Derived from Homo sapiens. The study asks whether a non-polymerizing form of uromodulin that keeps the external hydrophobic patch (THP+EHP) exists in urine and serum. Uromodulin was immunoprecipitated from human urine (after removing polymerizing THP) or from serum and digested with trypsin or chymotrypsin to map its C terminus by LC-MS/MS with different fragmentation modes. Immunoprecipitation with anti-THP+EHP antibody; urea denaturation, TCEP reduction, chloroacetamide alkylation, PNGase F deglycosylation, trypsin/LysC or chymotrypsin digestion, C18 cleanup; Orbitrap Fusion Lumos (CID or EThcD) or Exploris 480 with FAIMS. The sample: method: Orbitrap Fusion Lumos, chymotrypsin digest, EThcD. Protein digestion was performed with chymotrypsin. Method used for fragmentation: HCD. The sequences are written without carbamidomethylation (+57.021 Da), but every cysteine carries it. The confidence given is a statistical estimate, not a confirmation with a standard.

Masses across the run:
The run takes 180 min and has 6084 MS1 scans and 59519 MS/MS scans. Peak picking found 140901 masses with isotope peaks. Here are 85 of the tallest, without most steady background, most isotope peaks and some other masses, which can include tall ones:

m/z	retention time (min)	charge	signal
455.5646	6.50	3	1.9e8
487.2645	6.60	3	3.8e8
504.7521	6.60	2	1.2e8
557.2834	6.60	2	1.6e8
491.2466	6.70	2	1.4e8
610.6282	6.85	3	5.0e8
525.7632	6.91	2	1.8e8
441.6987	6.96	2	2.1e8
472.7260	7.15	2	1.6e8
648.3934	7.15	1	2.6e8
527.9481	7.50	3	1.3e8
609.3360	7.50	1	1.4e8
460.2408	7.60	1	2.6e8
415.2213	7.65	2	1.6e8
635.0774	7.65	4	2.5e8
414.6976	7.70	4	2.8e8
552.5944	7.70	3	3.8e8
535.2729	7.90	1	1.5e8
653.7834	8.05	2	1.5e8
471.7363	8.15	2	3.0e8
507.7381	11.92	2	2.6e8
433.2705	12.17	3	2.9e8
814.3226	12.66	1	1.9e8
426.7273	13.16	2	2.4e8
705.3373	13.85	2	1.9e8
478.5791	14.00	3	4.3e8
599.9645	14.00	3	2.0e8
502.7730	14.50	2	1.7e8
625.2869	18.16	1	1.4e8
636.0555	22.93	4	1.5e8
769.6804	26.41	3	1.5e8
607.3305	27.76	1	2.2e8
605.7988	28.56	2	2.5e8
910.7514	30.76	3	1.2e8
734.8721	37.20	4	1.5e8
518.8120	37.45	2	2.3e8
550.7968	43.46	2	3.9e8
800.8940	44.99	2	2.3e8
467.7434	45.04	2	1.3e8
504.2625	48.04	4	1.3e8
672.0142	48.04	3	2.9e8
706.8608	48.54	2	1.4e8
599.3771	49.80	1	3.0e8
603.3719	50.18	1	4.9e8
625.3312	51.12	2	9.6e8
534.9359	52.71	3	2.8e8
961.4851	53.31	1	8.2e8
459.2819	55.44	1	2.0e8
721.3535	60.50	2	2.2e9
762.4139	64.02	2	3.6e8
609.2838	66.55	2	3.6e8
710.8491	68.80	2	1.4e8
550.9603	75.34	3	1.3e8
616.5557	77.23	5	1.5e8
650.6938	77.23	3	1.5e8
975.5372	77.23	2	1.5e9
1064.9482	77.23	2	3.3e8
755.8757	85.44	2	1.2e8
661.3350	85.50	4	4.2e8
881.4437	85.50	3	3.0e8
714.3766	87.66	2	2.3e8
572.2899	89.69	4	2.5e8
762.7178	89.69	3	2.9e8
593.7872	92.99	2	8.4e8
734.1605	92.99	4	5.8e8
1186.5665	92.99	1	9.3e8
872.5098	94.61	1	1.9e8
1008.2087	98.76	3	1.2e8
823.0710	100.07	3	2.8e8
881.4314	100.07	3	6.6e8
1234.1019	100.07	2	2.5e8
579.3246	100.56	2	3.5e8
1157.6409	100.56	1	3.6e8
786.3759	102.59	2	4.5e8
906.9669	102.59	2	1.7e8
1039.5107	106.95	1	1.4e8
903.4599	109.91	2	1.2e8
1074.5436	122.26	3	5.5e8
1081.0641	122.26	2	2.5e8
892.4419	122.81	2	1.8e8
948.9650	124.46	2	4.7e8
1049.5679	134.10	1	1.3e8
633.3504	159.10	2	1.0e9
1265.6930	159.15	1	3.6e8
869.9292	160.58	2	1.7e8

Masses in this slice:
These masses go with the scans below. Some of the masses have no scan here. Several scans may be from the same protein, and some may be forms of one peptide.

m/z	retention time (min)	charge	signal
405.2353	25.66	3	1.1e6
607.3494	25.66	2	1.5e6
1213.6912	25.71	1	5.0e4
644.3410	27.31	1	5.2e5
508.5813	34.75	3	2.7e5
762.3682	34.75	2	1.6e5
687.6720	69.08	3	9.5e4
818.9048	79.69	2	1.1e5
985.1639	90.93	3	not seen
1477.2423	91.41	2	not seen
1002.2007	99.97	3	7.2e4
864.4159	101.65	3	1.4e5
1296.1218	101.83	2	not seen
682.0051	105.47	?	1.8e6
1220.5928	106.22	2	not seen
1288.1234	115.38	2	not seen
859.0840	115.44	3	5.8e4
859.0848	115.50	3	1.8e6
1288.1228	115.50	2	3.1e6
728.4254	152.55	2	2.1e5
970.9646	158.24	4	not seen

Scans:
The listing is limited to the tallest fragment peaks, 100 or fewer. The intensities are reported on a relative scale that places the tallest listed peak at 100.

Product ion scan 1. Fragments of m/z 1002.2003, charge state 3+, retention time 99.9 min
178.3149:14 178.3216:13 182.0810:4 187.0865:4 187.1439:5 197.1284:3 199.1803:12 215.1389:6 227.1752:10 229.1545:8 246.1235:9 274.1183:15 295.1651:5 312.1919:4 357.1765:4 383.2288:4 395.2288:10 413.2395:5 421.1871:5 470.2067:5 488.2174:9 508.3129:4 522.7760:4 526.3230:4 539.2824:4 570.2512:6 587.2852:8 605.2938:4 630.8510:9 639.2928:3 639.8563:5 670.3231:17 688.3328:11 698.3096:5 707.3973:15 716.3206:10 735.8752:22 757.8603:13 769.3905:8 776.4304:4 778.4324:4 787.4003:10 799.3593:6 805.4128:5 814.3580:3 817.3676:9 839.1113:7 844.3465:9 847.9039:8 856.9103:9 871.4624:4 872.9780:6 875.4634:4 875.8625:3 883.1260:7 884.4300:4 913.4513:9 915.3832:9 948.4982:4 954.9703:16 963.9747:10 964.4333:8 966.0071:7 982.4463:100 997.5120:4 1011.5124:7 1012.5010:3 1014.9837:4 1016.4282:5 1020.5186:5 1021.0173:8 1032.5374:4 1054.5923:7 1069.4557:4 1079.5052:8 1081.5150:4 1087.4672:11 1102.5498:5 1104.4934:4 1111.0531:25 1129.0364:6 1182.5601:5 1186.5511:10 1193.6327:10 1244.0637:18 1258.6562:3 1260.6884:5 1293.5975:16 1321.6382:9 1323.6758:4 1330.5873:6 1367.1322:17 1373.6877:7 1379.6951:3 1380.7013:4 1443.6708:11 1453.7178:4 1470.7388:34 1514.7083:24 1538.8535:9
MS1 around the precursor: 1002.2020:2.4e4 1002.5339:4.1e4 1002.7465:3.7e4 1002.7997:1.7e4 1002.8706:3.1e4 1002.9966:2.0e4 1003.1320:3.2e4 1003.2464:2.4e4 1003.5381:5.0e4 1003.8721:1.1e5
Top candidate: LILEKQKPDGVFQEDAPVIHQEMIGGL
Assignment confidence: 0.60
From: Complement C3 (C3, P01024), if the peptide is right
Assigned peaks: {"884.4300": "y(8)", "997.5120": "y(9)", "1193.6327": "y(11)", "1379.6951": "y(13)", "227.1752": "b(2)", "1323.6758": "b(23)(2+)", "1380.7013": "y(25)-18(2+)", "199.1803": "a(2)"}

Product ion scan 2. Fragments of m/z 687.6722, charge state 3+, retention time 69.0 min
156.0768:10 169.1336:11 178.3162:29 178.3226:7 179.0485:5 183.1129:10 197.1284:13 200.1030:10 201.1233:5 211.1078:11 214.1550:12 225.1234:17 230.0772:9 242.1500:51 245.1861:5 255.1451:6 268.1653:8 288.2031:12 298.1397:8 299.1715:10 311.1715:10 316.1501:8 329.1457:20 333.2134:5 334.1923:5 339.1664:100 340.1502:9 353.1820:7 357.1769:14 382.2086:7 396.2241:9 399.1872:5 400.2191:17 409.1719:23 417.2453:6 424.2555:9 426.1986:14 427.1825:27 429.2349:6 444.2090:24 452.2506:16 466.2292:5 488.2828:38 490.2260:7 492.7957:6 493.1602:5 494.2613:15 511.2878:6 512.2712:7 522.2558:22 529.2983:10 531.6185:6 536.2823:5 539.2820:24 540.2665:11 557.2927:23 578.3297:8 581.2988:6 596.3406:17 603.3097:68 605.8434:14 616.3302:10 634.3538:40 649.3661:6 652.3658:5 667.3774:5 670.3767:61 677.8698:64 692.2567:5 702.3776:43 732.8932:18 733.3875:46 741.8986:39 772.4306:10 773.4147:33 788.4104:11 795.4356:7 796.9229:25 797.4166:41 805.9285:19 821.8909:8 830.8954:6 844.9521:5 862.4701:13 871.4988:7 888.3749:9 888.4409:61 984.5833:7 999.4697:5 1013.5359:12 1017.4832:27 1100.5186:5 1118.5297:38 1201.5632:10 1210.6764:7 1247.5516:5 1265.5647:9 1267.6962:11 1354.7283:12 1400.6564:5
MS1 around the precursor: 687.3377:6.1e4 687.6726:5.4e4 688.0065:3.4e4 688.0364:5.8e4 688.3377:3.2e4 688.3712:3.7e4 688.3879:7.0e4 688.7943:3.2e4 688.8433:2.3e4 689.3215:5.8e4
Top candidate: LQGTPVAQM[Oxidation]TEDAVDAERL selected as M+1
Assignment confidence: 0.99
From: Complement C3 (C3, P01024)
Assigned peaks: {"288.2031": "y(2)", "417.2453": "y(3)", "488.2828": "y(4)", "603.3097": "y(5)", "702.3776": "y(6)", "773.4147": "y(7)", "888.4409": "y(8)", "1017.4832": "y(9)", "1118.5297": "y(10)", "1265.5647": "y(11)", "830.8954": "y(15)(2+)", "242.1500": "b(2)", "299.1715": "b(3)", "400.2191": "b(4)", "596.3406": "b(6)", "667.3774": "b(7)", "795.4356": "b(8)", "999.4697": "y(9)-18", "1100.5186": "y(10)-18", "1201.5632": "y(11)-64", "1247.5516": "y(11)-18", "1400.6564": "y(13)-64", "821.8909": "y(15)-18(2+)", "225.1234": "b(2)-17", "382.2086": "b(4)-18", "578.3297": "b(6)-18", "649.3661": "b(7)-18", "214.1550": "a(2)", "268.1653": "internal PVA", "357.1769": "internal AVDA", "396.2241": "internal PVAQ", "493.1602": "internal M[Oxidation]TED"}

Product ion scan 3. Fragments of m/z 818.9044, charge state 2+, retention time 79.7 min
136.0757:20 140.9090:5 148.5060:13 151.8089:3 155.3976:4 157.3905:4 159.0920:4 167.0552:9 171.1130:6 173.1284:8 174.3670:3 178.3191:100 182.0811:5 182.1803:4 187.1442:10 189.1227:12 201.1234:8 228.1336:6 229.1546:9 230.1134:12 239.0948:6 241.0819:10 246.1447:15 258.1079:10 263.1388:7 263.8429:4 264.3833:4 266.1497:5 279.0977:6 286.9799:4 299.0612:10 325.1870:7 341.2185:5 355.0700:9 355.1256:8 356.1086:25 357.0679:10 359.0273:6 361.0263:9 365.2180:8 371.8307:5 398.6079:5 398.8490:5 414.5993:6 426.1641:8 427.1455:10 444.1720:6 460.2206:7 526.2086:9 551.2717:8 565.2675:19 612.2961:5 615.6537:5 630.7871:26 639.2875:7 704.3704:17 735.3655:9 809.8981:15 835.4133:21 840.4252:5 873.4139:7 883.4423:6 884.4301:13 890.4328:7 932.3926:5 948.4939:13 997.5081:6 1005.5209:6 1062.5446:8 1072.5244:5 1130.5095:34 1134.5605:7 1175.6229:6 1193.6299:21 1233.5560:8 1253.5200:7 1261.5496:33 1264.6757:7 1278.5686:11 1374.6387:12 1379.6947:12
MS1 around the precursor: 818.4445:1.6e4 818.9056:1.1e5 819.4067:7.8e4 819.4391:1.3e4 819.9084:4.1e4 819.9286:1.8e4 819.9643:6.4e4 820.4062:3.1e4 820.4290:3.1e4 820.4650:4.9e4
Top candidate: QEDAPVIHQEMIGGL
Assignment confidence: 0.99
From: Complement C3 (C3, P01024)
Assigned peaks: {"189.1227": "y(2)", "246.1447": "y(3)", "884.4301": "y(8)", "997.5081": "y(9)", "1193.6299": "y(11)", "1264.6757": "y(12)", "1379.6947": "y(13)", "258.1079": "b(2)", "444.1720": "b(4)", "890.4328": "b(8)", "1278.5686": "b(11)", "171.1130": "y(2)-18", "228.1336": "y(3)-18", "341.2185": "y(4)-18", "1175.6229": "y(11)-18", "241.0819": "b(2)-17", "355.1256": "b(3)-18", "356.1086": "b(3)-17", "426.1641": "b(4)-18", "427.1455": "b(4)-17", "735.3655": "b(7)-18", "873.4139": "b(8)-17", "1130.5095": "b(10)-17", "565.2675": "b(10)-18(2+)", "1261.5496": "b(11)-17", "630.7871": "b(11)-18(2+)", "1374.6387": "b(12)-17", "230.1134": "a(2)", "809.8981": "prec-18(2+)", "526.2086": "internal HQEM", "704.3704": "internal PVIHQE"}

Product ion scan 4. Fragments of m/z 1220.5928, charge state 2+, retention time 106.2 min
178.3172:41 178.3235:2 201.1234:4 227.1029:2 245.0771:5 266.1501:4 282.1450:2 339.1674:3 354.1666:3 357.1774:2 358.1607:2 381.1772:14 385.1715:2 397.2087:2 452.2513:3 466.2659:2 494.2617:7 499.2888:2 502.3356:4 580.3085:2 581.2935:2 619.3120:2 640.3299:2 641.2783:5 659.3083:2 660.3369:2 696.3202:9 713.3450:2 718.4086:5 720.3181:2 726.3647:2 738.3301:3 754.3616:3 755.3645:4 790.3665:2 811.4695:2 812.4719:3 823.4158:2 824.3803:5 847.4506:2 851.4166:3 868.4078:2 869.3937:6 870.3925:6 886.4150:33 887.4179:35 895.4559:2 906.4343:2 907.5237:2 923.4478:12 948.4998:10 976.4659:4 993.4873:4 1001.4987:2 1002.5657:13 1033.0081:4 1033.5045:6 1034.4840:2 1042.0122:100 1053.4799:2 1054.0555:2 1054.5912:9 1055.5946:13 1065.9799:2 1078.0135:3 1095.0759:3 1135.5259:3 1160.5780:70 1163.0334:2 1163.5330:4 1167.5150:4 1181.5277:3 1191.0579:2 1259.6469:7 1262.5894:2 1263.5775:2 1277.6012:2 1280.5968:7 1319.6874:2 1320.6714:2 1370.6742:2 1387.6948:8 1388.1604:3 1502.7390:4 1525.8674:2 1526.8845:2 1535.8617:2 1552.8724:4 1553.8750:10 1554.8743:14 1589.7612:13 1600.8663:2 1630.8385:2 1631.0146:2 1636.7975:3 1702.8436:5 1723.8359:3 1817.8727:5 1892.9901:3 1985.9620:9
Top candidate: EDIPPADLSDQVPDTESETRIL
Assignment confidence: 0.99
From: Complement C3 (C3, P01024)
Assigned peaks: {"502.3356": "y(4)", "718.4086": "y(6)", "847.4506": "y(7)", "948.4998": "y(8)", "1160.5780": "y(10)", "1259.6469": "y(11)", "1387.6948": "y(12)", "1502.7390": "y(13)", "1589.7612": "y(14)", "1702.8436": "y(15)", "1817.8727": "y(16)", "1985.9620": "y(18)", "993.4873": "y(18)(2+)", "1042.0122": "y(19)(2+)", "245.0771": "b(2)", "358.1607": "b(3)", "738.3301": "b(7)", "851.4166": "b(8)", "1053.4799": "b(10)", "1181.5277": "b(11)", "1280.5968": "b(12)", "1370.6742": "y(12)-17", "1033.0081": "y(19)-18(2+)", "1033.5045": "y(19)-17(2+)", "720.3181": "b(7)-18", "1262.5894": "b(12)-18", "1263.5775": "b(12)-17", "823.4158": "a(8)", "201.1234": "internal LS", "266.1501": "internal PPA", "381.1772": "internal PPAD", "397.2087": "internal PADL", "494.2617": "internal PPADL", "581.2935": "internal PPADLS"}

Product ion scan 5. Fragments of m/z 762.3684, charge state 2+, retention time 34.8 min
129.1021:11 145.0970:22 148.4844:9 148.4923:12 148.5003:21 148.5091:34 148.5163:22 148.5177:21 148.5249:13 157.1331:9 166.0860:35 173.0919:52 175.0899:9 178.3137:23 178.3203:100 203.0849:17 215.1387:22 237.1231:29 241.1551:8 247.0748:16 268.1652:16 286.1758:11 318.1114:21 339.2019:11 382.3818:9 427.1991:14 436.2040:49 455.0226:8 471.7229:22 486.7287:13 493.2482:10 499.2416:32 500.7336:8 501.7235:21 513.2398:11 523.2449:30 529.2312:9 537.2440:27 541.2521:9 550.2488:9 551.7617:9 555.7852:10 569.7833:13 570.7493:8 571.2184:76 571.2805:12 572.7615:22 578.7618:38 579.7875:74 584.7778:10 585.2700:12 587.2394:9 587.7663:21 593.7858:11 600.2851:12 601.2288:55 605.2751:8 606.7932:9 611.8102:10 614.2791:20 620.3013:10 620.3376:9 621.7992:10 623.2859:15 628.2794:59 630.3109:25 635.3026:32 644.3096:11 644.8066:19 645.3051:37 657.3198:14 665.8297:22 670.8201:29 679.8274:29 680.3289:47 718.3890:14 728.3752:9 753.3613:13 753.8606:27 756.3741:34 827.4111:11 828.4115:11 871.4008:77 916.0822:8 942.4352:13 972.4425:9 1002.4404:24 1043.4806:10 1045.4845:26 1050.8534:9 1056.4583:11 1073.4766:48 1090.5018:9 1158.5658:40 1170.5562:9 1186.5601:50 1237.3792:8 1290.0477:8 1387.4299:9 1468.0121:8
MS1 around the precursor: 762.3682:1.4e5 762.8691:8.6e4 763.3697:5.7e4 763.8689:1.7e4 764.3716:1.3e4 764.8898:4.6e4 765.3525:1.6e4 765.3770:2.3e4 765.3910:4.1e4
Top candidate: RNNNEKDMALTAF
Assignment confidence: 0.99
From: Complement C3 (C3, P01024)
Assigned peaks: {"166.0860": "y(1)", "237.1231": "y(2)", "499.2416": "b(4)", "628.2794": "b(5)", "756.3741": "b(6)", "871.4008": "b(7)", "436.2040": "b(7)(2+)", "1002.4404": "b(8)", "501.7235": "b(8)(2+)", "1073.4766": "b(9)", "537.2440": "b(9)(2+)", "1186.5601": "b(10)", "593.7858": "b(10)(2+)", "644.3096": "b(11)(2+)", "679.8274": "b(12)(2+)", "427.1991": "b(7)-18(2+)", "1056.4583": "b(9)-17", "584.7778": "b(10)-18(2+)", "585.2700": "b(10)-17(2+)", "635.3026": "b(11)-18(2+)", "670.8201": "b(12)-18(2+)", "600.2851": "a(5)", "728.3752": "a(6)", "1045.4845": "a(9)", "1158.5658": "a(10)", "753.3613": "prec-18(2+)", "753.8606": "prec-17(2+)", "268.1652": "internal ALT-18", "286.1758": "internal ALT", "318.1114": "internal DMA", "680.3289": "b(12)(2+)+i"}

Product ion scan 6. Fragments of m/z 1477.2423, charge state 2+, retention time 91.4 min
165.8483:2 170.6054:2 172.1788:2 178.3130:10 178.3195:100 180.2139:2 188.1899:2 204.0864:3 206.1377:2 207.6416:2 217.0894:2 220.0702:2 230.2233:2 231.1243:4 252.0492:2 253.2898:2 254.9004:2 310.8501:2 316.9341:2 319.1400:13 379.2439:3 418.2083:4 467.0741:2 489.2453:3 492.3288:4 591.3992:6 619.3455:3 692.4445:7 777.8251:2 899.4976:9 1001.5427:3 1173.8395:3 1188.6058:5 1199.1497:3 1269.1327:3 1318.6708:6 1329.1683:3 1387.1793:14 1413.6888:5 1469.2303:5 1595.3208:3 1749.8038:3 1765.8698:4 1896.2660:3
Top candidate: KHLIVTPSGCGEQNMIGMTPTVIAVHY
Assignment confidence: 0.90
From: Complement C3 (C3, P01024)
Assigned peaks: {"319.1400": "y(2)", "418.2083": "y(3)", "489.2453": "y(4)", "899.4976": "y(8)", "1188.6058": "y(11)", "379.2439": "b(3)", "492.3288": "b(4)", "591.3992": "b(5)", "692.4445": "b(6)", "1765.8698": "b(16)"}

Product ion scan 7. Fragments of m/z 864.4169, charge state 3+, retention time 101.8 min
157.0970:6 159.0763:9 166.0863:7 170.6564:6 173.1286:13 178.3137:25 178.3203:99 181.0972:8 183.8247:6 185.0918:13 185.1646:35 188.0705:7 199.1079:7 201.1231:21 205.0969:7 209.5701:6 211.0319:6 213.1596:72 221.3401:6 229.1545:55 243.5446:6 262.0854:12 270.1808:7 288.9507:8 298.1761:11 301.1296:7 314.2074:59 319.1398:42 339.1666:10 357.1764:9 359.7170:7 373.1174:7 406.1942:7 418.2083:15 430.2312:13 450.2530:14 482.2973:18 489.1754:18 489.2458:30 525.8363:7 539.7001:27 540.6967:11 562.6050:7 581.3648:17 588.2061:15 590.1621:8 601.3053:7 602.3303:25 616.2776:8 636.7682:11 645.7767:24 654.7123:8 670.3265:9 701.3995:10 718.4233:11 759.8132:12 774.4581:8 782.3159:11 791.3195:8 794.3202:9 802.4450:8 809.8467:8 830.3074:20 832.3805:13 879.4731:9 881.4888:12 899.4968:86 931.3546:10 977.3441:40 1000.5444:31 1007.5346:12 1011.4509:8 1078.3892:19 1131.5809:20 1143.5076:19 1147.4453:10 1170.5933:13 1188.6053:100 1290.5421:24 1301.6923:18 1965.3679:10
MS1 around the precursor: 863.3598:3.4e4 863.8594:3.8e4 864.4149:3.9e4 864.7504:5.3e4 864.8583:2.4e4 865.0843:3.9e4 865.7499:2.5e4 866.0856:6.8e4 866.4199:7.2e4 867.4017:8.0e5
Relative to scan 6, the neutral mass is about 362.24 Da lighter. The peaks in common include scan 6's y(2), y(3), y(4), y(8) and y(11).
Top candidate: IVTPSGCGEQNM[Oxidation]IGMTPTVIAVHY
Assignment confidence: 0.99
From: Complement C3 (C3, P01024)
Assigned peaks: {"319.1398": "y(2)", "418.2083": "y(3)", "489.2458": "y(4)", "602.3303": "y(5)", "701.3995": "y(6)", "802.4450": "y(7)", "899.4968": "y(8)", "450.2530": "y(8)(2+)", "1000.5444": "y(9)", "1131.5809": "y(10)", "1188.6053": "y(11)", "1301.6923": "y(12)", "213.1596": "b(2)", "314.2074": "b(3)", "1143.5076": "b(11)", "1290.5421": "b(12)", "301.1296": "y(2)-18", "881.4888": "y(8)-18", "1170.5933": "y(11)-18", "1011.4509": "b(10)-18", "185.1646": "a(2)", "157.0970": "internal PS-28", "173.1286": "internal VT-28", "181.0972": "internal TP-18", "185.0918": "internal PS", "199.1079": "internal TP", "201.1231": "internal VT", "262.0854": "internal NM[Oxidation]", "298.1761": "internal VTP", "482.2973": "internal PTVIA", "581.3648": "internal PTVIAV", "588.2061": "internal PSGCGE"}

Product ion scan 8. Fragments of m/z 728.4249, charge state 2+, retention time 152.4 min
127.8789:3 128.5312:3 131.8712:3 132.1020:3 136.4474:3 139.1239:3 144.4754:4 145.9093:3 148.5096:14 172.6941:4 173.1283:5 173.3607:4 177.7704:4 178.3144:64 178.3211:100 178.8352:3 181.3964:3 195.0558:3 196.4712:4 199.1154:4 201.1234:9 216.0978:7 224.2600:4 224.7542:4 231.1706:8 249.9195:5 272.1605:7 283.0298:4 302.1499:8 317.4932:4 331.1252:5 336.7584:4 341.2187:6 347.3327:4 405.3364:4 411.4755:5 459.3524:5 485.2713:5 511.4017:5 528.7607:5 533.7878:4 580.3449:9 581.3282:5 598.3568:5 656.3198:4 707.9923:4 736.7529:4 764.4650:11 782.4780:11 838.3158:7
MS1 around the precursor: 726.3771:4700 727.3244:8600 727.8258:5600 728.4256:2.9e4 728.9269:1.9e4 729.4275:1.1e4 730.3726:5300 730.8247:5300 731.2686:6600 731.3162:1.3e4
Top candidate: SLAVNLIAIDSQVL
Assignment confidence: 0.99
From: Complement C3 (C3, P01024)
Assigned peaks: {"132.1020": "y(1)", "231.1706": "y(2)", "201.1234": "b(2)", "272.1605": "b(3)", "485.2713": "b(5)", "598.3568": "b(6)", "782.4780": "b(8)", "341.2187": "y(3)-18", "580.3449": "b(6)-18", "581.3282": "b(6)-17", "764.4650": "b(8)-18", "173.1283": "a(2)"}

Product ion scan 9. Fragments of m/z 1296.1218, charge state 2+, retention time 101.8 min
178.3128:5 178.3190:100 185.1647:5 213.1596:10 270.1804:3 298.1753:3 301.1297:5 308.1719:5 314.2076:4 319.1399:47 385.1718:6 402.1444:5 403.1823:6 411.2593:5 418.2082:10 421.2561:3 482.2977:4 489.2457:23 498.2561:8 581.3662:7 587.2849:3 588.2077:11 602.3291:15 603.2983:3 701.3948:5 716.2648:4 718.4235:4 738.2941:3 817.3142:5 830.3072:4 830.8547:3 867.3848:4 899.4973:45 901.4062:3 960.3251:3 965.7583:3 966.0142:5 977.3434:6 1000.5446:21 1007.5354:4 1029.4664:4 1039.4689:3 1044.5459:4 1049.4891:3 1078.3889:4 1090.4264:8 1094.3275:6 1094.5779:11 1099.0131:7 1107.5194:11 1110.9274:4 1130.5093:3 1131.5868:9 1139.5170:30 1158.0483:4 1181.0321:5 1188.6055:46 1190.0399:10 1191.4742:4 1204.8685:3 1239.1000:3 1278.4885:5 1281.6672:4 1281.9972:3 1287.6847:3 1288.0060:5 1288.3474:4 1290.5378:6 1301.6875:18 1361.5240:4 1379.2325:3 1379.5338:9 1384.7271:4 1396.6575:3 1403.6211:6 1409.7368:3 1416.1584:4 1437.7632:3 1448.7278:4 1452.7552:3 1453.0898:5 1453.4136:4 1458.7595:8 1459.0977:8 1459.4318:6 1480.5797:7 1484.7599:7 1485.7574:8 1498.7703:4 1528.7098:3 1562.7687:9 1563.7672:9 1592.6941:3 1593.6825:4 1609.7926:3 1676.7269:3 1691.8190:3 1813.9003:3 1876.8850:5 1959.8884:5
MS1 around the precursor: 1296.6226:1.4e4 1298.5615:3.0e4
Same neutral mass as scan 7, in a different charge state and at about the same time. Recurring here: scan 7's y(4), y(5), y(6), y(8), y(9), y(10), y(11) and y(12).
Top candidate: IVTPSGCGEQNM[Oxidation]IGMTPTVIAVHY
Assignment confidence: 0.99
From: Complement C3 (C3, P01024)
Assigned peaks: {"319.1399": "y(2)", "418.2082": "y(3)", "489.2457": "y(4)", "602.3291": "y(5)", "701.3948": "y(6)", "899.4973": "y(8)", "1000.5446": "y(9)", "1131.5868": "y(10)", "1188.6055": "y(11)", "1301.6875": "y(12)", "1448.7278": "y(13)", "1562.7687": "y(14)", "1876.8850": "y(17)", "1139.5170": "y(21)(2+)", "1190.0399": "y(22)(2+)", "213.1596": "b(2)", "314.2076": "b(3)", "411.2593": "b(4)", "901.4062": "b(9)", "1029.4664": "b(10)", "1290.5378": "b(12)", "1403.6211": "b(13)", "301.1297": "y(2)-18", "1384.7271": "y(13)-64", "1498.7703": "y(14)-64", "1107.5194": "y(21)-64(2+)", "1130.5093": "y(21)-18(2+)", "1158.0483": "y(22)-64(2+)", "1181.0321": "y(22)-18(2+)", "1396.6575": "b(14)-64", "185.1647": "a(2)", "298.1753": "internal VTP", "308.1719": "internal AVH", "402.1444": "internal PSGC", "421.2561": "internal IAVH", "482.2977": "internal PTVIA", "581.3662": "internal PTVIAV", "588.2077": "internal PSGCGE", "1563.7672": "y(14)+i"}

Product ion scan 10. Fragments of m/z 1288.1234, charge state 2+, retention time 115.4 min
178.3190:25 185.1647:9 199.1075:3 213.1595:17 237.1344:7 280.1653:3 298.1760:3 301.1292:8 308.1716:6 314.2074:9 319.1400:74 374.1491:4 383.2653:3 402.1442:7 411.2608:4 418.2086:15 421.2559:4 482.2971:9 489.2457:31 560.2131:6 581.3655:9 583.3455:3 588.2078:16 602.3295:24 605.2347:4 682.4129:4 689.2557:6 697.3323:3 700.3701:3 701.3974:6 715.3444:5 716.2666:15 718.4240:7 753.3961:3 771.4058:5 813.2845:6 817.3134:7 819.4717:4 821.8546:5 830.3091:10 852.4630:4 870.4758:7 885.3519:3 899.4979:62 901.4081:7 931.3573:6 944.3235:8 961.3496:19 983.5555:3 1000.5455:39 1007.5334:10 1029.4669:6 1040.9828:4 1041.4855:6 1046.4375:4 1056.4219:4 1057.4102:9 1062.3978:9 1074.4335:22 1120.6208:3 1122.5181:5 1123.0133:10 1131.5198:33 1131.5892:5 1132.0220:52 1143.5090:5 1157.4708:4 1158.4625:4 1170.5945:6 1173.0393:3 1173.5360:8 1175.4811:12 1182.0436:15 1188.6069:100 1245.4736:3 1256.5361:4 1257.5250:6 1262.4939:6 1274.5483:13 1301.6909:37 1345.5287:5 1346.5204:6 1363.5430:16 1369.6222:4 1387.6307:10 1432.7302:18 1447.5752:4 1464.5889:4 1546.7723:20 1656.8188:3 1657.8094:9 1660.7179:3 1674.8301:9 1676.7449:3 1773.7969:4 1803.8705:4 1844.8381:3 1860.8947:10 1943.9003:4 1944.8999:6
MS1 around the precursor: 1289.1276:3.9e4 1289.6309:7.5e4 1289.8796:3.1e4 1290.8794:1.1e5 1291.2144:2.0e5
Compared with scan 7, this peptide measures about 16.00 Da lighter. The peaks in common include that scan's y(4), y(5), y(6), y(8), y(9), y(10), y(11) and y(12). Shifted by that mass: scan 7's b(12) to 1274.5483.
Top candidate: IVTPSGCGEQNMIGMTPTVIAVHY
Assignment confidence: 0.99
From: Complement C3 (C3, P01024)
Assigned peaks: {"319.1400": "y(2)", "418.2086": "y(3)", "489.2457": "y(4)", "602.3295": "y(5)", "701.3974": "y(6)", "899.4979": "y(8)", "1000.5455": "y(9)", "1131.5892": "y(10)", "1188.6069": "y(11)", "1301.6909": "y(12)", "1432.7302": "y(13)", "1546.7723": "y(14)", "1674.8301": "y(15)", "1803.8705": "y(16)", "1860.8947": "y(17)", "1131.5198": "y(21)(2+)", "1182.0436": "y(22)(2+)", "213.1595": "b(2)", "314.2074": "b(3)", "411.2608": "b(4)", "715.3444": "b(7)", "901.4081": "b(9)", "1029.4669": "b(10)", "1143.5090": "b(11)", "1274.5483": "b(12)", "1387.6307": "b(13)", "1676.7449": "b(16)", "1773.7969": "b(17)", "301.1292": "y(2)-18", "1170.5945": "y(11)-18", "1656.8188": "y(15)-18", "1657.8094": "y(15)-17", "1122.5181": "y(21)-18(2+)", "1123.0133": "y(21)-17(2+)", "1173.0393": "y(22)-18(2+)", "1173.5360": "y(22)-17(2+)", "697.3323": "b(7)-18", "1256.5361": "b(12)-18", "1257.5250": "b(12)-17", "1369.6222": "b(13)-18", "185.1647": "a(2)", "383.2653": "a(4)", "199.1075": "internal TP", "237.1344": "internal VH", "280.1653": "internal VTP-18", "298.1760": "internal VTP", "308.1716": "internal AVH", "374.1491": "internal QNM", "402.1442": "internal PSGC", "421.2559": "internal IAVH", "482.2971": "internal PTVIA", "581.3655": "internal PTVIAV", "588.2078": "internal PSGCGE", "1132.0220": "y(21)(2+)+i"}

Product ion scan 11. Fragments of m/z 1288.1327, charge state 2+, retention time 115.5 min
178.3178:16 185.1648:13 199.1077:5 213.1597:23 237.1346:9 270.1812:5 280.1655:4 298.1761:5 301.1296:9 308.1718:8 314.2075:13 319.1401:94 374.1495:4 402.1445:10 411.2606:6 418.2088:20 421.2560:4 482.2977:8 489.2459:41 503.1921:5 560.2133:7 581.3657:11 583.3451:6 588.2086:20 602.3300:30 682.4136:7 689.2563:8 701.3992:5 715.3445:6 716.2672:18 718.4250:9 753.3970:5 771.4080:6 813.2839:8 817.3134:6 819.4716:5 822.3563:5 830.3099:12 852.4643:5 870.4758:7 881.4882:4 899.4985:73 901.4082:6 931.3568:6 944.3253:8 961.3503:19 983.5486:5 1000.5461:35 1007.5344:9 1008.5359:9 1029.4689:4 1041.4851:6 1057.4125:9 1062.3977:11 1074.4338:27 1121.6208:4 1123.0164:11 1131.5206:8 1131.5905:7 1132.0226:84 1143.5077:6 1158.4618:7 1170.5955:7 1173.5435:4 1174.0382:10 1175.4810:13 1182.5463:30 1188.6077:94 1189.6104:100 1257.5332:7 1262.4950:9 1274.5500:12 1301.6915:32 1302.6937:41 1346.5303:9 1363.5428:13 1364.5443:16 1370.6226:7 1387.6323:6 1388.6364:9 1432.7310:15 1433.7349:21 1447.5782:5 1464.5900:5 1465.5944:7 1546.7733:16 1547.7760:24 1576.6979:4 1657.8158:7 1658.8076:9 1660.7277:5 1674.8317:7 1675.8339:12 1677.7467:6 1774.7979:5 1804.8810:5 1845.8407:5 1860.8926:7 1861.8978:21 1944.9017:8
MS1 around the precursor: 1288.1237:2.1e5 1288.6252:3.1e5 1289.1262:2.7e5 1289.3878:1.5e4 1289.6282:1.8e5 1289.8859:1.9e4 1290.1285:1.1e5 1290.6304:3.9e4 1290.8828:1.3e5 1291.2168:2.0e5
The same precursor as scan 10 and at about the same time. Shared peaks include scan 10's y(10), y(11), y(12), y(13), y(14), y(15), y(17) and y(21)(2+).
Top candidate: IVTPSGCGEQNMIGMTPTVIAVHY
Assignment confidence: 0.90
From: Complement C3 (C3, P01024)
Assigned peaks: {"319.1401": "y(2)", "418.2088": "y(3)", "489.2459": "y(4)", "602.3300": "y(5)", "701.3992": "y(6)", "899.4985": "y(8)", "1000.5461": "y(9)", "1131.5905": "y(10)", "1188.6077": "y(11)", "1301.6915": "y(12)", "1432.7310": "y(13)", "1546.7733": "y(14)", "1674.8317": "y(15)", "1860.8926": "y(17)", "1131.5206": "y(21)(2+)", "213.1597": "b(2)", "314.2075": "b(3)", "411.2606": "b(4)", "715.3445": "b(7)", "901.4082": "b(9)", "1029.4689": "b(10)", "1143.5077": "b(11)", "1274.5500": "b(12)", "1387.6323": "b(13)", "301.1296": "y(2)-18", "881.4882": "y(8)-18", "1170.5955": "y(11)-18", "1657.8158": "y(15)-17", "1123.0164": "y(21)-17(2+)", "1257.5332": "b(12)-17", "185.1648": "a(2)", "199.1077": "internal TP", "237.1346": "internal VH", "280.1655": "internal VTP-18", "298.1761": "internal VTP", "308.1718": "internal AVH", "374.1495": "internal QNM", "402.1445": "internal PSGC", "421.2560": "internal IAVH", "482.2977": "internal PTVIA", "503.1921": "internal EQNM", "581.3657": "internal PTVIAV", "588.2086": "internal PSGCGE", "1189.6104": "y(11)+i", "1302.6937": "y(12)+i", "1388.6364": "b(13)+i", "1433.7349": "y(13)+i", "1547.7760": "y(14)+i", "1658.8076": "y(15)-17+i", "1675.8339": "y(15)+i"}

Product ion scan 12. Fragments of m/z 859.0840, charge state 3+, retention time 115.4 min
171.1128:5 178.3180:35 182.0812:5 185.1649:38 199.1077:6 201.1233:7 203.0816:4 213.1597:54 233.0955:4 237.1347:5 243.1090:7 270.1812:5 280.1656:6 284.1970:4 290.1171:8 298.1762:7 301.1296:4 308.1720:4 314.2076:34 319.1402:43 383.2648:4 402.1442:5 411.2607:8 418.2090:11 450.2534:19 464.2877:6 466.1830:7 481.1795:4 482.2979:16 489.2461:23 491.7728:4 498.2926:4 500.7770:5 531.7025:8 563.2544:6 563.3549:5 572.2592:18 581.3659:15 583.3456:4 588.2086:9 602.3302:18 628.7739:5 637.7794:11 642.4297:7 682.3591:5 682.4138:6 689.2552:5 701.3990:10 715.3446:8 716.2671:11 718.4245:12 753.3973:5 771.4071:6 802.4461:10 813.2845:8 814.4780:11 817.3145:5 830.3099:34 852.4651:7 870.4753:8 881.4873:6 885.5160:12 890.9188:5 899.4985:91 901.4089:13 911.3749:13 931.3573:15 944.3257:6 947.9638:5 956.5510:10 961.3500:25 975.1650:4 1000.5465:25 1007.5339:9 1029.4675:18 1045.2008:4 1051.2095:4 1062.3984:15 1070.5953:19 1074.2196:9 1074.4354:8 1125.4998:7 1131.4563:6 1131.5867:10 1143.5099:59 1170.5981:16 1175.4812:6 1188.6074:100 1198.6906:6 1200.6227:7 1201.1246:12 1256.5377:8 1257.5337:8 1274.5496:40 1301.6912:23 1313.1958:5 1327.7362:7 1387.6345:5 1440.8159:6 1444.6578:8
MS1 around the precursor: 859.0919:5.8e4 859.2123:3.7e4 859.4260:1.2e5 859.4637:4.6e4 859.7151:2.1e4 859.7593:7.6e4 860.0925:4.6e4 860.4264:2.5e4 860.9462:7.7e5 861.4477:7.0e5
The same neutral mass as scan 10, in a different charge state and at about the same time. The peaks in common include scan 10's y(4), y(5), y(6), y(8), y(9), y(10), y(11) and y(12).
Top candidate: IVTPSGCGEQNMIGMTPTVIAVHY
Assignment confidence: 0.99
From: Complement C3 (C3, P01024)
Assigned peaks: {"182.0812": "y(1)", "319.1402": "y(2)", "418.2090": "y(3)", "489.2461": "y(4)", "602.3302": "y(5)", "701.3990": "y(6)", "802.4461": "y(7)", "899.4985": "y(8)", "450.2534": "y(8)(2+)", "1000.5465": "y(9)", "500.7770": "y(9)(2+)", "1131.5867": "y(10)", "1188.6074": "y(11)", "1301.6912": "y(12)", "213.1597": "b(2)", "314.2076": "b(3)", "411.2607": "b(4)", "498.2926": "b(5)", "715.3446": "b(7)", "901.4089": "b(9)", "1029.4675": "b(10)", "1143.5099": "b(11)", "1274.5496": "b(12)", "1387.6345": "b(13)", "1444.6578": "b(14)", "301.1296": "y(2)-18", "881.4873": "y(8)-18", "491.7728": "y(9)-18(2+)", "1170.5981": "y(11)-18", "1125.4998": "b(11)-18", "1256.5377": "b(12)-18", "1257.5337": "b(12)-17", "185.1649": "a(2)", "383.2648": "a(4)", "171.1128": "internal IG", "199.1077": "internal TP", "201.1233": "internal VT", "233.0955": "internal MT", "237.1347": "internal VH", "243.1090": "internal QN", "280.1656": "internal VTP-18", "284.1970": "internal VIA", "290.1171": "internal GMT", "298.1762": "internal VTP", "308.1720": "internal AVH", "402.1442": "internal PSGC", "482.2979": "internal PTVIA", "581.3659": "internal PTVIAV", "588.2086": "internal PSGCGE"}

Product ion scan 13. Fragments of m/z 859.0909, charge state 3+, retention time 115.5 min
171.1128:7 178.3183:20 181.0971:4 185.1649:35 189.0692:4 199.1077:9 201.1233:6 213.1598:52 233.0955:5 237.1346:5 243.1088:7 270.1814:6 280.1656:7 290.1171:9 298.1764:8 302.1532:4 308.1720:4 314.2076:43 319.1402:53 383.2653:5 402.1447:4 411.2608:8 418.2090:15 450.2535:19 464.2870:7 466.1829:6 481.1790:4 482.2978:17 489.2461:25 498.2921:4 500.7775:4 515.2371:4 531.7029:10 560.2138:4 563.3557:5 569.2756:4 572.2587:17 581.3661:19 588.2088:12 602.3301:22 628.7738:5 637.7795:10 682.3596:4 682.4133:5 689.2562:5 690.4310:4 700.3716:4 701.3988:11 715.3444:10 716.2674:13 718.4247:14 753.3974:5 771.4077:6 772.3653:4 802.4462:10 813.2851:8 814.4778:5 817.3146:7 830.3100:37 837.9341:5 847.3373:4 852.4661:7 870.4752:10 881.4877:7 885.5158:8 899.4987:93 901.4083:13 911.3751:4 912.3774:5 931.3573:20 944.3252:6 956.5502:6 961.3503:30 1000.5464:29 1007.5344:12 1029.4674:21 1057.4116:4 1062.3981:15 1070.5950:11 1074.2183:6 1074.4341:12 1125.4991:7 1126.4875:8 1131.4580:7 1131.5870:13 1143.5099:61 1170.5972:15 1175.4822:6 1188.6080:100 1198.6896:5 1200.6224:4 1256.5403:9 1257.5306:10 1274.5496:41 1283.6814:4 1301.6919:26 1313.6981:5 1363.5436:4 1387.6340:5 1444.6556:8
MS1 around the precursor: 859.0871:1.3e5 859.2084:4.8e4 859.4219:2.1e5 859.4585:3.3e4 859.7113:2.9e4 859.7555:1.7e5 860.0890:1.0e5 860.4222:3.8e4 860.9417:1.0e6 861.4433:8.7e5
The same neutral mass as scan 11, in a different charge state and at about the same time. Shared peaks include that scan's y(4), y(5), y(6), y(8), y(9), y(10), y(11) and y(12).
Top candidate: IVTPSGCGEQNMIGMTPTVIAVHY
Assignment confidence: 0.90
From: Complement C3 (C3, P01024)
Assigned peaks: {"319.1402": "y(2)", "418.2090": "y(3)", "489.2461": "y(4)", "602.3301": "y(5)", "701.3988": "y(6)", "802.4462": "y(7)", "899.4987": "y(8)", "450.2535": "y(8)(2+)", "1000.5464": "y(9)", "500.7775": "y(9)(2+)", "1131.5870": "y(10)", "1188.6080": "y(11)", "1301.6919": "y(12)", "213.1598": "b(2)", "314.2076": "b(3)", "411.2608": "b(4)", "498.2921": "b(5)", "715.3444": "b(7)", "772.3653": "b(8)", "901.4083": "b(9)", "1029.4674": "b(10)", "1143.5099": "b(11)", "1274.5496": "b(12)", "1387.6340": "b(13)", "1444.6556": "b(14)", "881.4877": "y(8)-18", "1170.5972": "y(11)-18", "1283.6814": "y(12)-18", "1125.4991": "b(11)-18", "1126.4875": "b(11)-17", "1256.5403": "b(12)-18", "1257.5306": "b(12)-17", "185.1649": "a(2)", "383.2653": "a(4)", "171.1128": "internal IG", "181.0971": "internal TP-18", "189.0692": "internal GM", "199.1077": "internal TP", "201.1233": "internal VT", "233.0955": "internal MT", "237.1346": "internal VH", "243.1088": "internal QN", "280.1656": "internal VTP-18", "290.1171": "internal GMT", "298.1764": "internal VTP", "302.1532": "internal MIG", "308.1720": "internal AVH", "402.1447": "internal PSGC", "482.2978": "internal PTVIA", "581.3661": "internal PTVIAV", "588.2088": "internal PSGCGE"}

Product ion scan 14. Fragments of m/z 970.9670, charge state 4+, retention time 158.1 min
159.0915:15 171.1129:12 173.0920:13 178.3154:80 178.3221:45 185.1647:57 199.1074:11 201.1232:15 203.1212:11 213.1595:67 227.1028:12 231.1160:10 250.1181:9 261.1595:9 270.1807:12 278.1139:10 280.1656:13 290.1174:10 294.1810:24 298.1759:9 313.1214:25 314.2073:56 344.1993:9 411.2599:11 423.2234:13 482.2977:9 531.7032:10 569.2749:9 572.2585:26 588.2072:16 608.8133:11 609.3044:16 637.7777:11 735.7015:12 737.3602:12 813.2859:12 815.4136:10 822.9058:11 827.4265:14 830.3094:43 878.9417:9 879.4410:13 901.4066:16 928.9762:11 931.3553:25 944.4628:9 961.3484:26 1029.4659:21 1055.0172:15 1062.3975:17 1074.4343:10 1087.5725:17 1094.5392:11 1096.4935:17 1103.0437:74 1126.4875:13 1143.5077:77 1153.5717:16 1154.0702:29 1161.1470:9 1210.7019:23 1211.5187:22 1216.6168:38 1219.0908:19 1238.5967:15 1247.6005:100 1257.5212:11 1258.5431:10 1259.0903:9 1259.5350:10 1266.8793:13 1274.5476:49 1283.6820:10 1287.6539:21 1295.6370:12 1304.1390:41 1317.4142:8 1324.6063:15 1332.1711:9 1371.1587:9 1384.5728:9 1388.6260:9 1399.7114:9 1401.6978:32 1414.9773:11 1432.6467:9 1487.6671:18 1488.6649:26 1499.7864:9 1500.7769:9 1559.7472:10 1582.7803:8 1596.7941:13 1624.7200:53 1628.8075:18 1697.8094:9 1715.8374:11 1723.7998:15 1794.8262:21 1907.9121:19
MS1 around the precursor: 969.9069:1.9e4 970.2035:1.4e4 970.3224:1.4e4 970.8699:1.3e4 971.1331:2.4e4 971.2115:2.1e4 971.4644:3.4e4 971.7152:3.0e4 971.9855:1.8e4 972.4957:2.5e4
Compared with scan 13, the neutral mass is about 1305.59 Da heavier. Shared peaks include scan 13's b(2), b(3), b(4), b(9), b(10), b(11) and b(12). Moved by the same mass, divided by the ion's charge: that scan's y(2) to 1624.7200 (y(12) here), y(3) to 1723.7998 (y(13) here), y(4) to 1794.8262 (y(14) here), y(5) to 1907.9121 (y(15) here), y(8)(2+) to 1103.0437 (y(18)(2+) here).
Top candidate: IVTPSGCGEQNMIGMTPTVIAVHYLDETEQWEKF
Assignment confidence: 0.99
From: Complement C3 (C3, P01024)
Assigned peaks: {"294.1810": "y(2)", "423.2234": "y(3)", "609.3044": "y(4)", "737.3602": "y(5)", "1096.4935": "y(8)", "1211.5187": "y(9)", "1324.6063": "y(10)", "1487.6671": "y(11)", "1624.7200": "y(12)", "1723.7998": "y(13)", "1794.8262": "y(14)", "1907.9121": "y(15)", "1103.0437": "y(18)(2+)", "735.7015": "y(18)(3+)", "1153.5717": "y(19)(2+)", "1219.0908": "y(20)(2+)", "1247.6005": "y(21)(2+)", "1304.1390": "y(22)(2+)", "213.1595": "b(2)", "314.2073": "b(3)", "411.2599": "b(4)", "901.4066": "b(9)", "1029.4659": "b(10)", "1143.5077": "b(11)", "1274.5476": "b(12)", "1094.5392": "y(18)-17(2+)", "1238.5967": "y(21)-18(2+)", "1295.6370": "y(22)-17(2+)", "1126.4875": "b(11)-17", "1257.5212": "b(12)-17", "185.1647": "a(2)", "171.1129": "internal IG", "199.1074": "internal TP", "201.1232": "internal VT", "280.1656": "internal VTP-18", "290.1174": "internal GMT", "298.1759": "internal VTP", "482.2977": "internal PTVIA", "588.2072": "internal PSGCGE", "159.0915": "imm(W)", "1154.0702": "y(19)(2+)+i", "1488.6649": "y(11)+i"}

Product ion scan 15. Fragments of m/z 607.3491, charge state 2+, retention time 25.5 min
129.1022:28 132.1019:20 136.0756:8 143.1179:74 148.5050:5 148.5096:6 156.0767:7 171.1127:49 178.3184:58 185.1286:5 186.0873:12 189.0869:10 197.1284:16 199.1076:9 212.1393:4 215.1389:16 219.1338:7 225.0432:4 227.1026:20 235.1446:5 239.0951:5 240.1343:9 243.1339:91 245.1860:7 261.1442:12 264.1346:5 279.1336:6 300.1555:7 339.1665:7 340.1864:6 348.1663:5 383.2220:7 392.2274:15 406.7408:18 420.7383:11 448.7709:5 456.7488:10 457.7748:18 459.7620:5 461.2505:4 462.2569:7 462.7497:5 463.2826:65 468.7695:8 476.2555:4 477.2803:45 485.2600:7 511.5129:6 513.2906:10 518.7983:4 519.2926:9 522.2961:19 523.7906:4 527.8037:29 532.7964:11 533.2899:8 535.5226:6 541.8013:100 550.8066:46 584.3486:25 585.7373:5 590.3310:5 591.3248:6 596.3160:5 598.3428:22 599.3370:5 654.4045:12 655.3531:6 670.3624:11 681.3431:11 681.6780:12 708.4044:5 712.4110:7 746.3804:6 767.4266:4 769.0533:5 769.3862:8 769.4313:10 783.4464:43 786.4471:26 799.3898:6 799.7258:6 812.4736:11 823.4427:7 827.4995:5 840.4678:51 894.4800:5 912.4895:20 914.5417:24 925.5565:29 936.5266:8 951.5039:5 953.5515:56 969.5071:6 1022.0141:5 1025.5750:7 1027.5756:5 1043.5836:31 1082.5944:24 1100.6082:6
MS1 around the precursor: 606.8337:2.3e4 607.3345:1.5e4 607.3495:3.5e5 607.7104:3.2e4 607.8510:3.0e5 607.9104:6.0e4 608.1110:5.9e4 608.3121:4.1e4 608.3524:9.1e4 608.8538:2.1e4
Top candidate: GLEKRQGALEL
Assignment confidence: 0.99
From: Complement C3 (C3, P01024)
Assigned peaks: {"132.1019": "y(1)", "261.1442": "y(2)", "786.4471": "y(7)", "914.5417": "y(8)", "457.7748": "y(8)(2+)", "1043.5836": "y(9)", "522.2961": "y(9)(2+)", "171.1127": "b(2)", "300.1555": "b(3)", "584.3486": "b(5)", "712.4110": "b(6)", "769.4313": "b(7)", "840.4678": "b(8)", "420.7383": "b(8)(2+)", "953.5515": "b(9)", "477.2803": "b(9)(2+)", "1082.5944": "b(10)", "541.8013": "b(10)(2+)", "243.1339": "y(2)-18", "448.7709": "y(8)-18(2+)", "1025.5750": "y(9)-18", "513.2906": "y(9)-18(2+)", "823.4427": "b(8)-17", "936.5266": "b(9)-17", "468.7695": "b(9)-17(2+)", "532.7964": "b(10)-18(2+)", "533.2899": "b(10)-17(2+)", "143.1179": "a(2)", "812.4736": "a(8)", "925.5565": "a(9)", "598.3428": "prec-18(2+)", "185.1286": "internal AL", "186.0873": "internal QG"}

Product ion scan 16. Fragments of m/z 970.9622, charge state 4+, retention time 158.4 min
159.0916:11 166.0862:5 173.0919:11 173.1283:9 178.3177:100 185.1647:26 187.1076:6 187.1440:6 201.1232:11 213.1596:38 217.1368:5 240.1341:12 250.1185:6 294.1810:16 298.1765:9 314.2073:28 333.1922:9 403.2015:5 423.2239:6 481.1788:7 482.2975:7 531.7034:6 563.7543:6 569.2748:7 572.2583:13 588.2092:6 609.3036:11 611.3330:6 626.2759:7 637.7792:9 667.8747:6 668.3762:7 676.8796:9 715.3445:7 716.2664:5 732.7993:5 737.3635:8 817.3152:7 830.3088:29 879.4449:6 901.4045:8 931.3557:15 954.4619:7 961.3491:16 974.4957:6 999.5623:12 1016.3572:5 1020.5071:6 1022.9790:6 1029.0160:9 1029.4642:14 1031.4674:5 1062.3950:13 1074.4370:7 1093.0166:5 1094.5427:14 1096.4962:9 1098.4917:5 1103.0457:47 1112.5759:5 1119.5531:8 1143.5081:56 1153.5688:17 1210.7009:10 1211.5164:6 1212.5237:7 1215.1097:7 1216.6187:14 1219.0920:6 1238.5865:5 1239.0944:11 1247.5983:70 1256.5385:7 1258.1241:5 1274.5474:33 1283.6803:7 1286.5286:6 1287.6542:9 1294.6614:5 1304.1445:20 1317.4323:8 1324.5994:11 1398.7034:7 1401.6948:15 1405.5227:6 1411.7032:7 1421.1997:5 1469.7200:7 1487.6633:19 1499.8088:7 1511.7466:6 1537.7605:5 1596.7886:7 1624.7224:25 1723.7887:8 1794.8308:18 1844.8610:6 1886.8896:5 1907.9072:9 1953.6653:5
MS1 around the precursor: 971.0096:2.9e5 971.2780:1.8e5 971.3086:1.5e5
The same precursor as scan 14 and at about the same time. Recurring here: scan 14's y(13), y(14), y(15), y(18)(2+), y(19)(2+), y(20)(2+), y(21)(2+) and y(22)(2+).
Top candidate: IVTPSGCGEQNMIGMTPTVIAVHYLDETEQWEKF
Assignment confidence: 0.99
From: Complement C3 (C3, P01024)
Assigned peaks: {"166.0862": "y(1)", "294.1810": "y(2)", "423.2239": "y(3)", "609.3036": "y(4)", "737.3635": "y(5)", "1096.4962": "y(8)", "1211.5164": "y(9)", "1324.5994": "y(10)", "1487.6633": "y(11)", "1624.7224": "y(12)", "1723.7887": "y(13)", "1794.8308": "y(14)", "1907.9072": "y(15)", "954.4619": "y(15)(2+)", "1103.0457": "y(18)(2+)", "1153.5688": "y(19)(2+)", "1219.0920": "y(20)(2+)", "1247.5983": "y(21)(2+)", "1304.1445": "y(22)(2+)", "213.1596": "b(2)", "314.2073": "b(3)", "715.3445": "b(7)", "901.4045": "b(9)", "1029.4642": "b(10)", "1143.5081": "b(11)", "1274.5474": "b(12)", "1094.5427": "y(18)-17(2+)", "1238.5865": "y(21)-18(2+)", "1239.0944": "y(21)-17(2+)", "1256.5385": "b(12)-18", "185.1647": "a(2)", "173.1283": "internal VT-28", "201.1232": "internal VT", "298.1765": "internal VTP", "403.2015": "internal IGMT", "482.2975": "internal PTVIA", "588.2092": "internal PSGCGE", "159.0916": "imm(W)", "1212.5237": "y(9)+i"}

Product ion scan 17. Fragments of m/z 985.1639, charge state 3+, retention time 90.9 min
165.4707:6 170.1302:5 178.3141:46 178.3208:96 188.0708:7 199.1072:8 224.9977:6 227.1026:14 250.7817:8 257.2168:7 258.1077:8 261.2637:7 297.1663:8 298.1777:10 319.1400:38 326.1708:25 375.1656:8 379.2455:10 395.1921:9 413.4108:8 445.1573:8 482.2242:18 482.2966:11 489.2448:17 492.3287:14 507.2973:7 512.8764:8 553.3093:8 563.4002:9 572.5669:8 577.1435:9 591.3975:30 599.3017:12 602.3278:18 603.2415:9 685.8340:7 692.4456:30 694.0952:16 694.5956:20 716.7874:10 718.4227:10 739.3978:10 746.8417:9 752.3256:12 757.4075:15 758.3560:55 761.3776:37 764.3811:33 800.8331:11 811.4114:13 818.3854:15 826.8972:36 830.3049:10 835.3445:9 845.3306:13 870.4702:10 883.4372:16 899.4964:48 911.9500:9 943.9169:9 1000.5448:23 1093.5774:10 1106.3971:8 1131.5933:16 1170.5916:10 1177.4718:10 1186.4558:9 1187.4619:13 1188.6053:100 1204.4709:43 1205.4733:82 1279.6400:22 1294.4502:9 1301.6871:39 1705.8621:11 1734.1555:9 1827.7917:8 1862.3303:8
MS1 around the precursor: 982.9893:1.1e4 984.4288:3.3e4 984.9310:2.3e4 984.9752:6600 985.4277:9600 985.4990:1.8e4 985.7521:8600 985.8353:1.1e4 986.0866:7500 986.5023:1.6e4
Same neutral mass as scan 6, at another charge and at about the same time. Shared peaks include scan 6's b(3), b(4), b(5), b(6), y(2), y(4), y(8) and y(11).
Top candidate: KHLIVTPSGCGEQNMIGMTPTVIAVHY
Assignment confidence: 0.99
From: Complement C3 (C3, P01024)
Assigned peaks: {"319.1400": "y(2)", "489.2448": "y(4)", "602.3278": "y(5)", "899.4964": "y(8)", "1000.5448": "y(9)", "1131.5933": "y(10)", "1188.6053": "y(11)", "1301.6871": "y(12)", "379.2455": "b(3)", "492.3287": "b(4)", "591.3975": "b(5)", "692.4456": "b(6)", "1093.5774": "b(10)", "1279.6400": "b(12)", "761.3776": "b(14)(2+)", "826.8972": "b(15)(2+)", "883.4372": "b(16)(2+)", "911.9500": "b(17)(2+)", "1170.5916": "y(11)-18", "818.3854": "b(15)-17(2+)", "563.4002": "a(5)", "298.1777": "internal VTP", "482.2966": "internal PTVIA"}

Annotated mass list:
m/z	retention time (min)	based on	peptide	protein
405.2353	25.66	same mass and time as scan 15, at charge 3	GLEKRQGALEL	C3
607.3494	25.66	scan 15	GLEKRQGALEL	C3
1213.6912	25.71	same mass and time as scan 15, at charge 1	GLEKRQGALEL	C3
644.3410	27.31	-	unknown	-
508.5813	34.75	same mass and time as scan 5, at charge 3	RNNNEKDMALTAF	C3
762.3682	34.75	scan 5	RNNNEKDMALTAF	C3
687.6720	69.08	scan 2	LQGTPVAQM[Oxidation]TEDAVDAERL selected as M+1	C3
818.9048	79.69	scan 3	QEDAPVIHQEMIGGL	C3
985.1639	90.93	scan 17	KHLIVTPSGCGEQNMIGMTPTVIAVHY	C3
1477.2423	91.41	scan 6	KHLIVTPSGCGEQNMIGMTPTVIAVHY	C3
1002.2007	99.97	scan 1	LILEKQKPDGVFQEDAPVIHQEMIGGL (uncertain)	C3, if the peptide is right
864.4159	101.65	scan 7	IVTPSGCGEQNM[Oxidation]IGMTPTVIAVHY	C3
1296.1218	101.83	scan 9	IVTPSGCGEQNM[Oxidation]IGMTPTVIAVHY	C3
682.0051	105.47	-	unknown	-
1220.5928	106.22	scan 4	EDIPPADLSDQVPDTESETRIL	C3
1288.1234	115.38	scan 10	IVTPSGCGEQNMIGMTPTVIAVHY	C3
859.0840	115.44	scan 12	IVTPSGCGEQNMIGMTPTVIAVHY	C3
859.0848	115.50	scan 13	IVTPSGCGEQNMIGMTPTVIAVHY	C3
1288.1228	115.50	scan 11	IVTPSGCGEQNMIGMTPTVIAVHY	C3
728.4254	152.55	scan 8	SLAVNLIAIDSQVL	C3
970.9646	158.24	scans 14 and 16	IVTPSGCGEQNMIGMTPTVIAVHYLDETEQWEKF	C3

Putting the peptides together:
- Scans 2, 3, 4, 5, 6, 7, 8, 9, 10, 11, 12, 13, 14, 15, 16 and 17: 9 peptides of Complement C3 (C3, P01024). These scans cover residues 960-1048, 1087-1100 and 1119-1146 of its 1663 residues. Scan 1 may belong here too.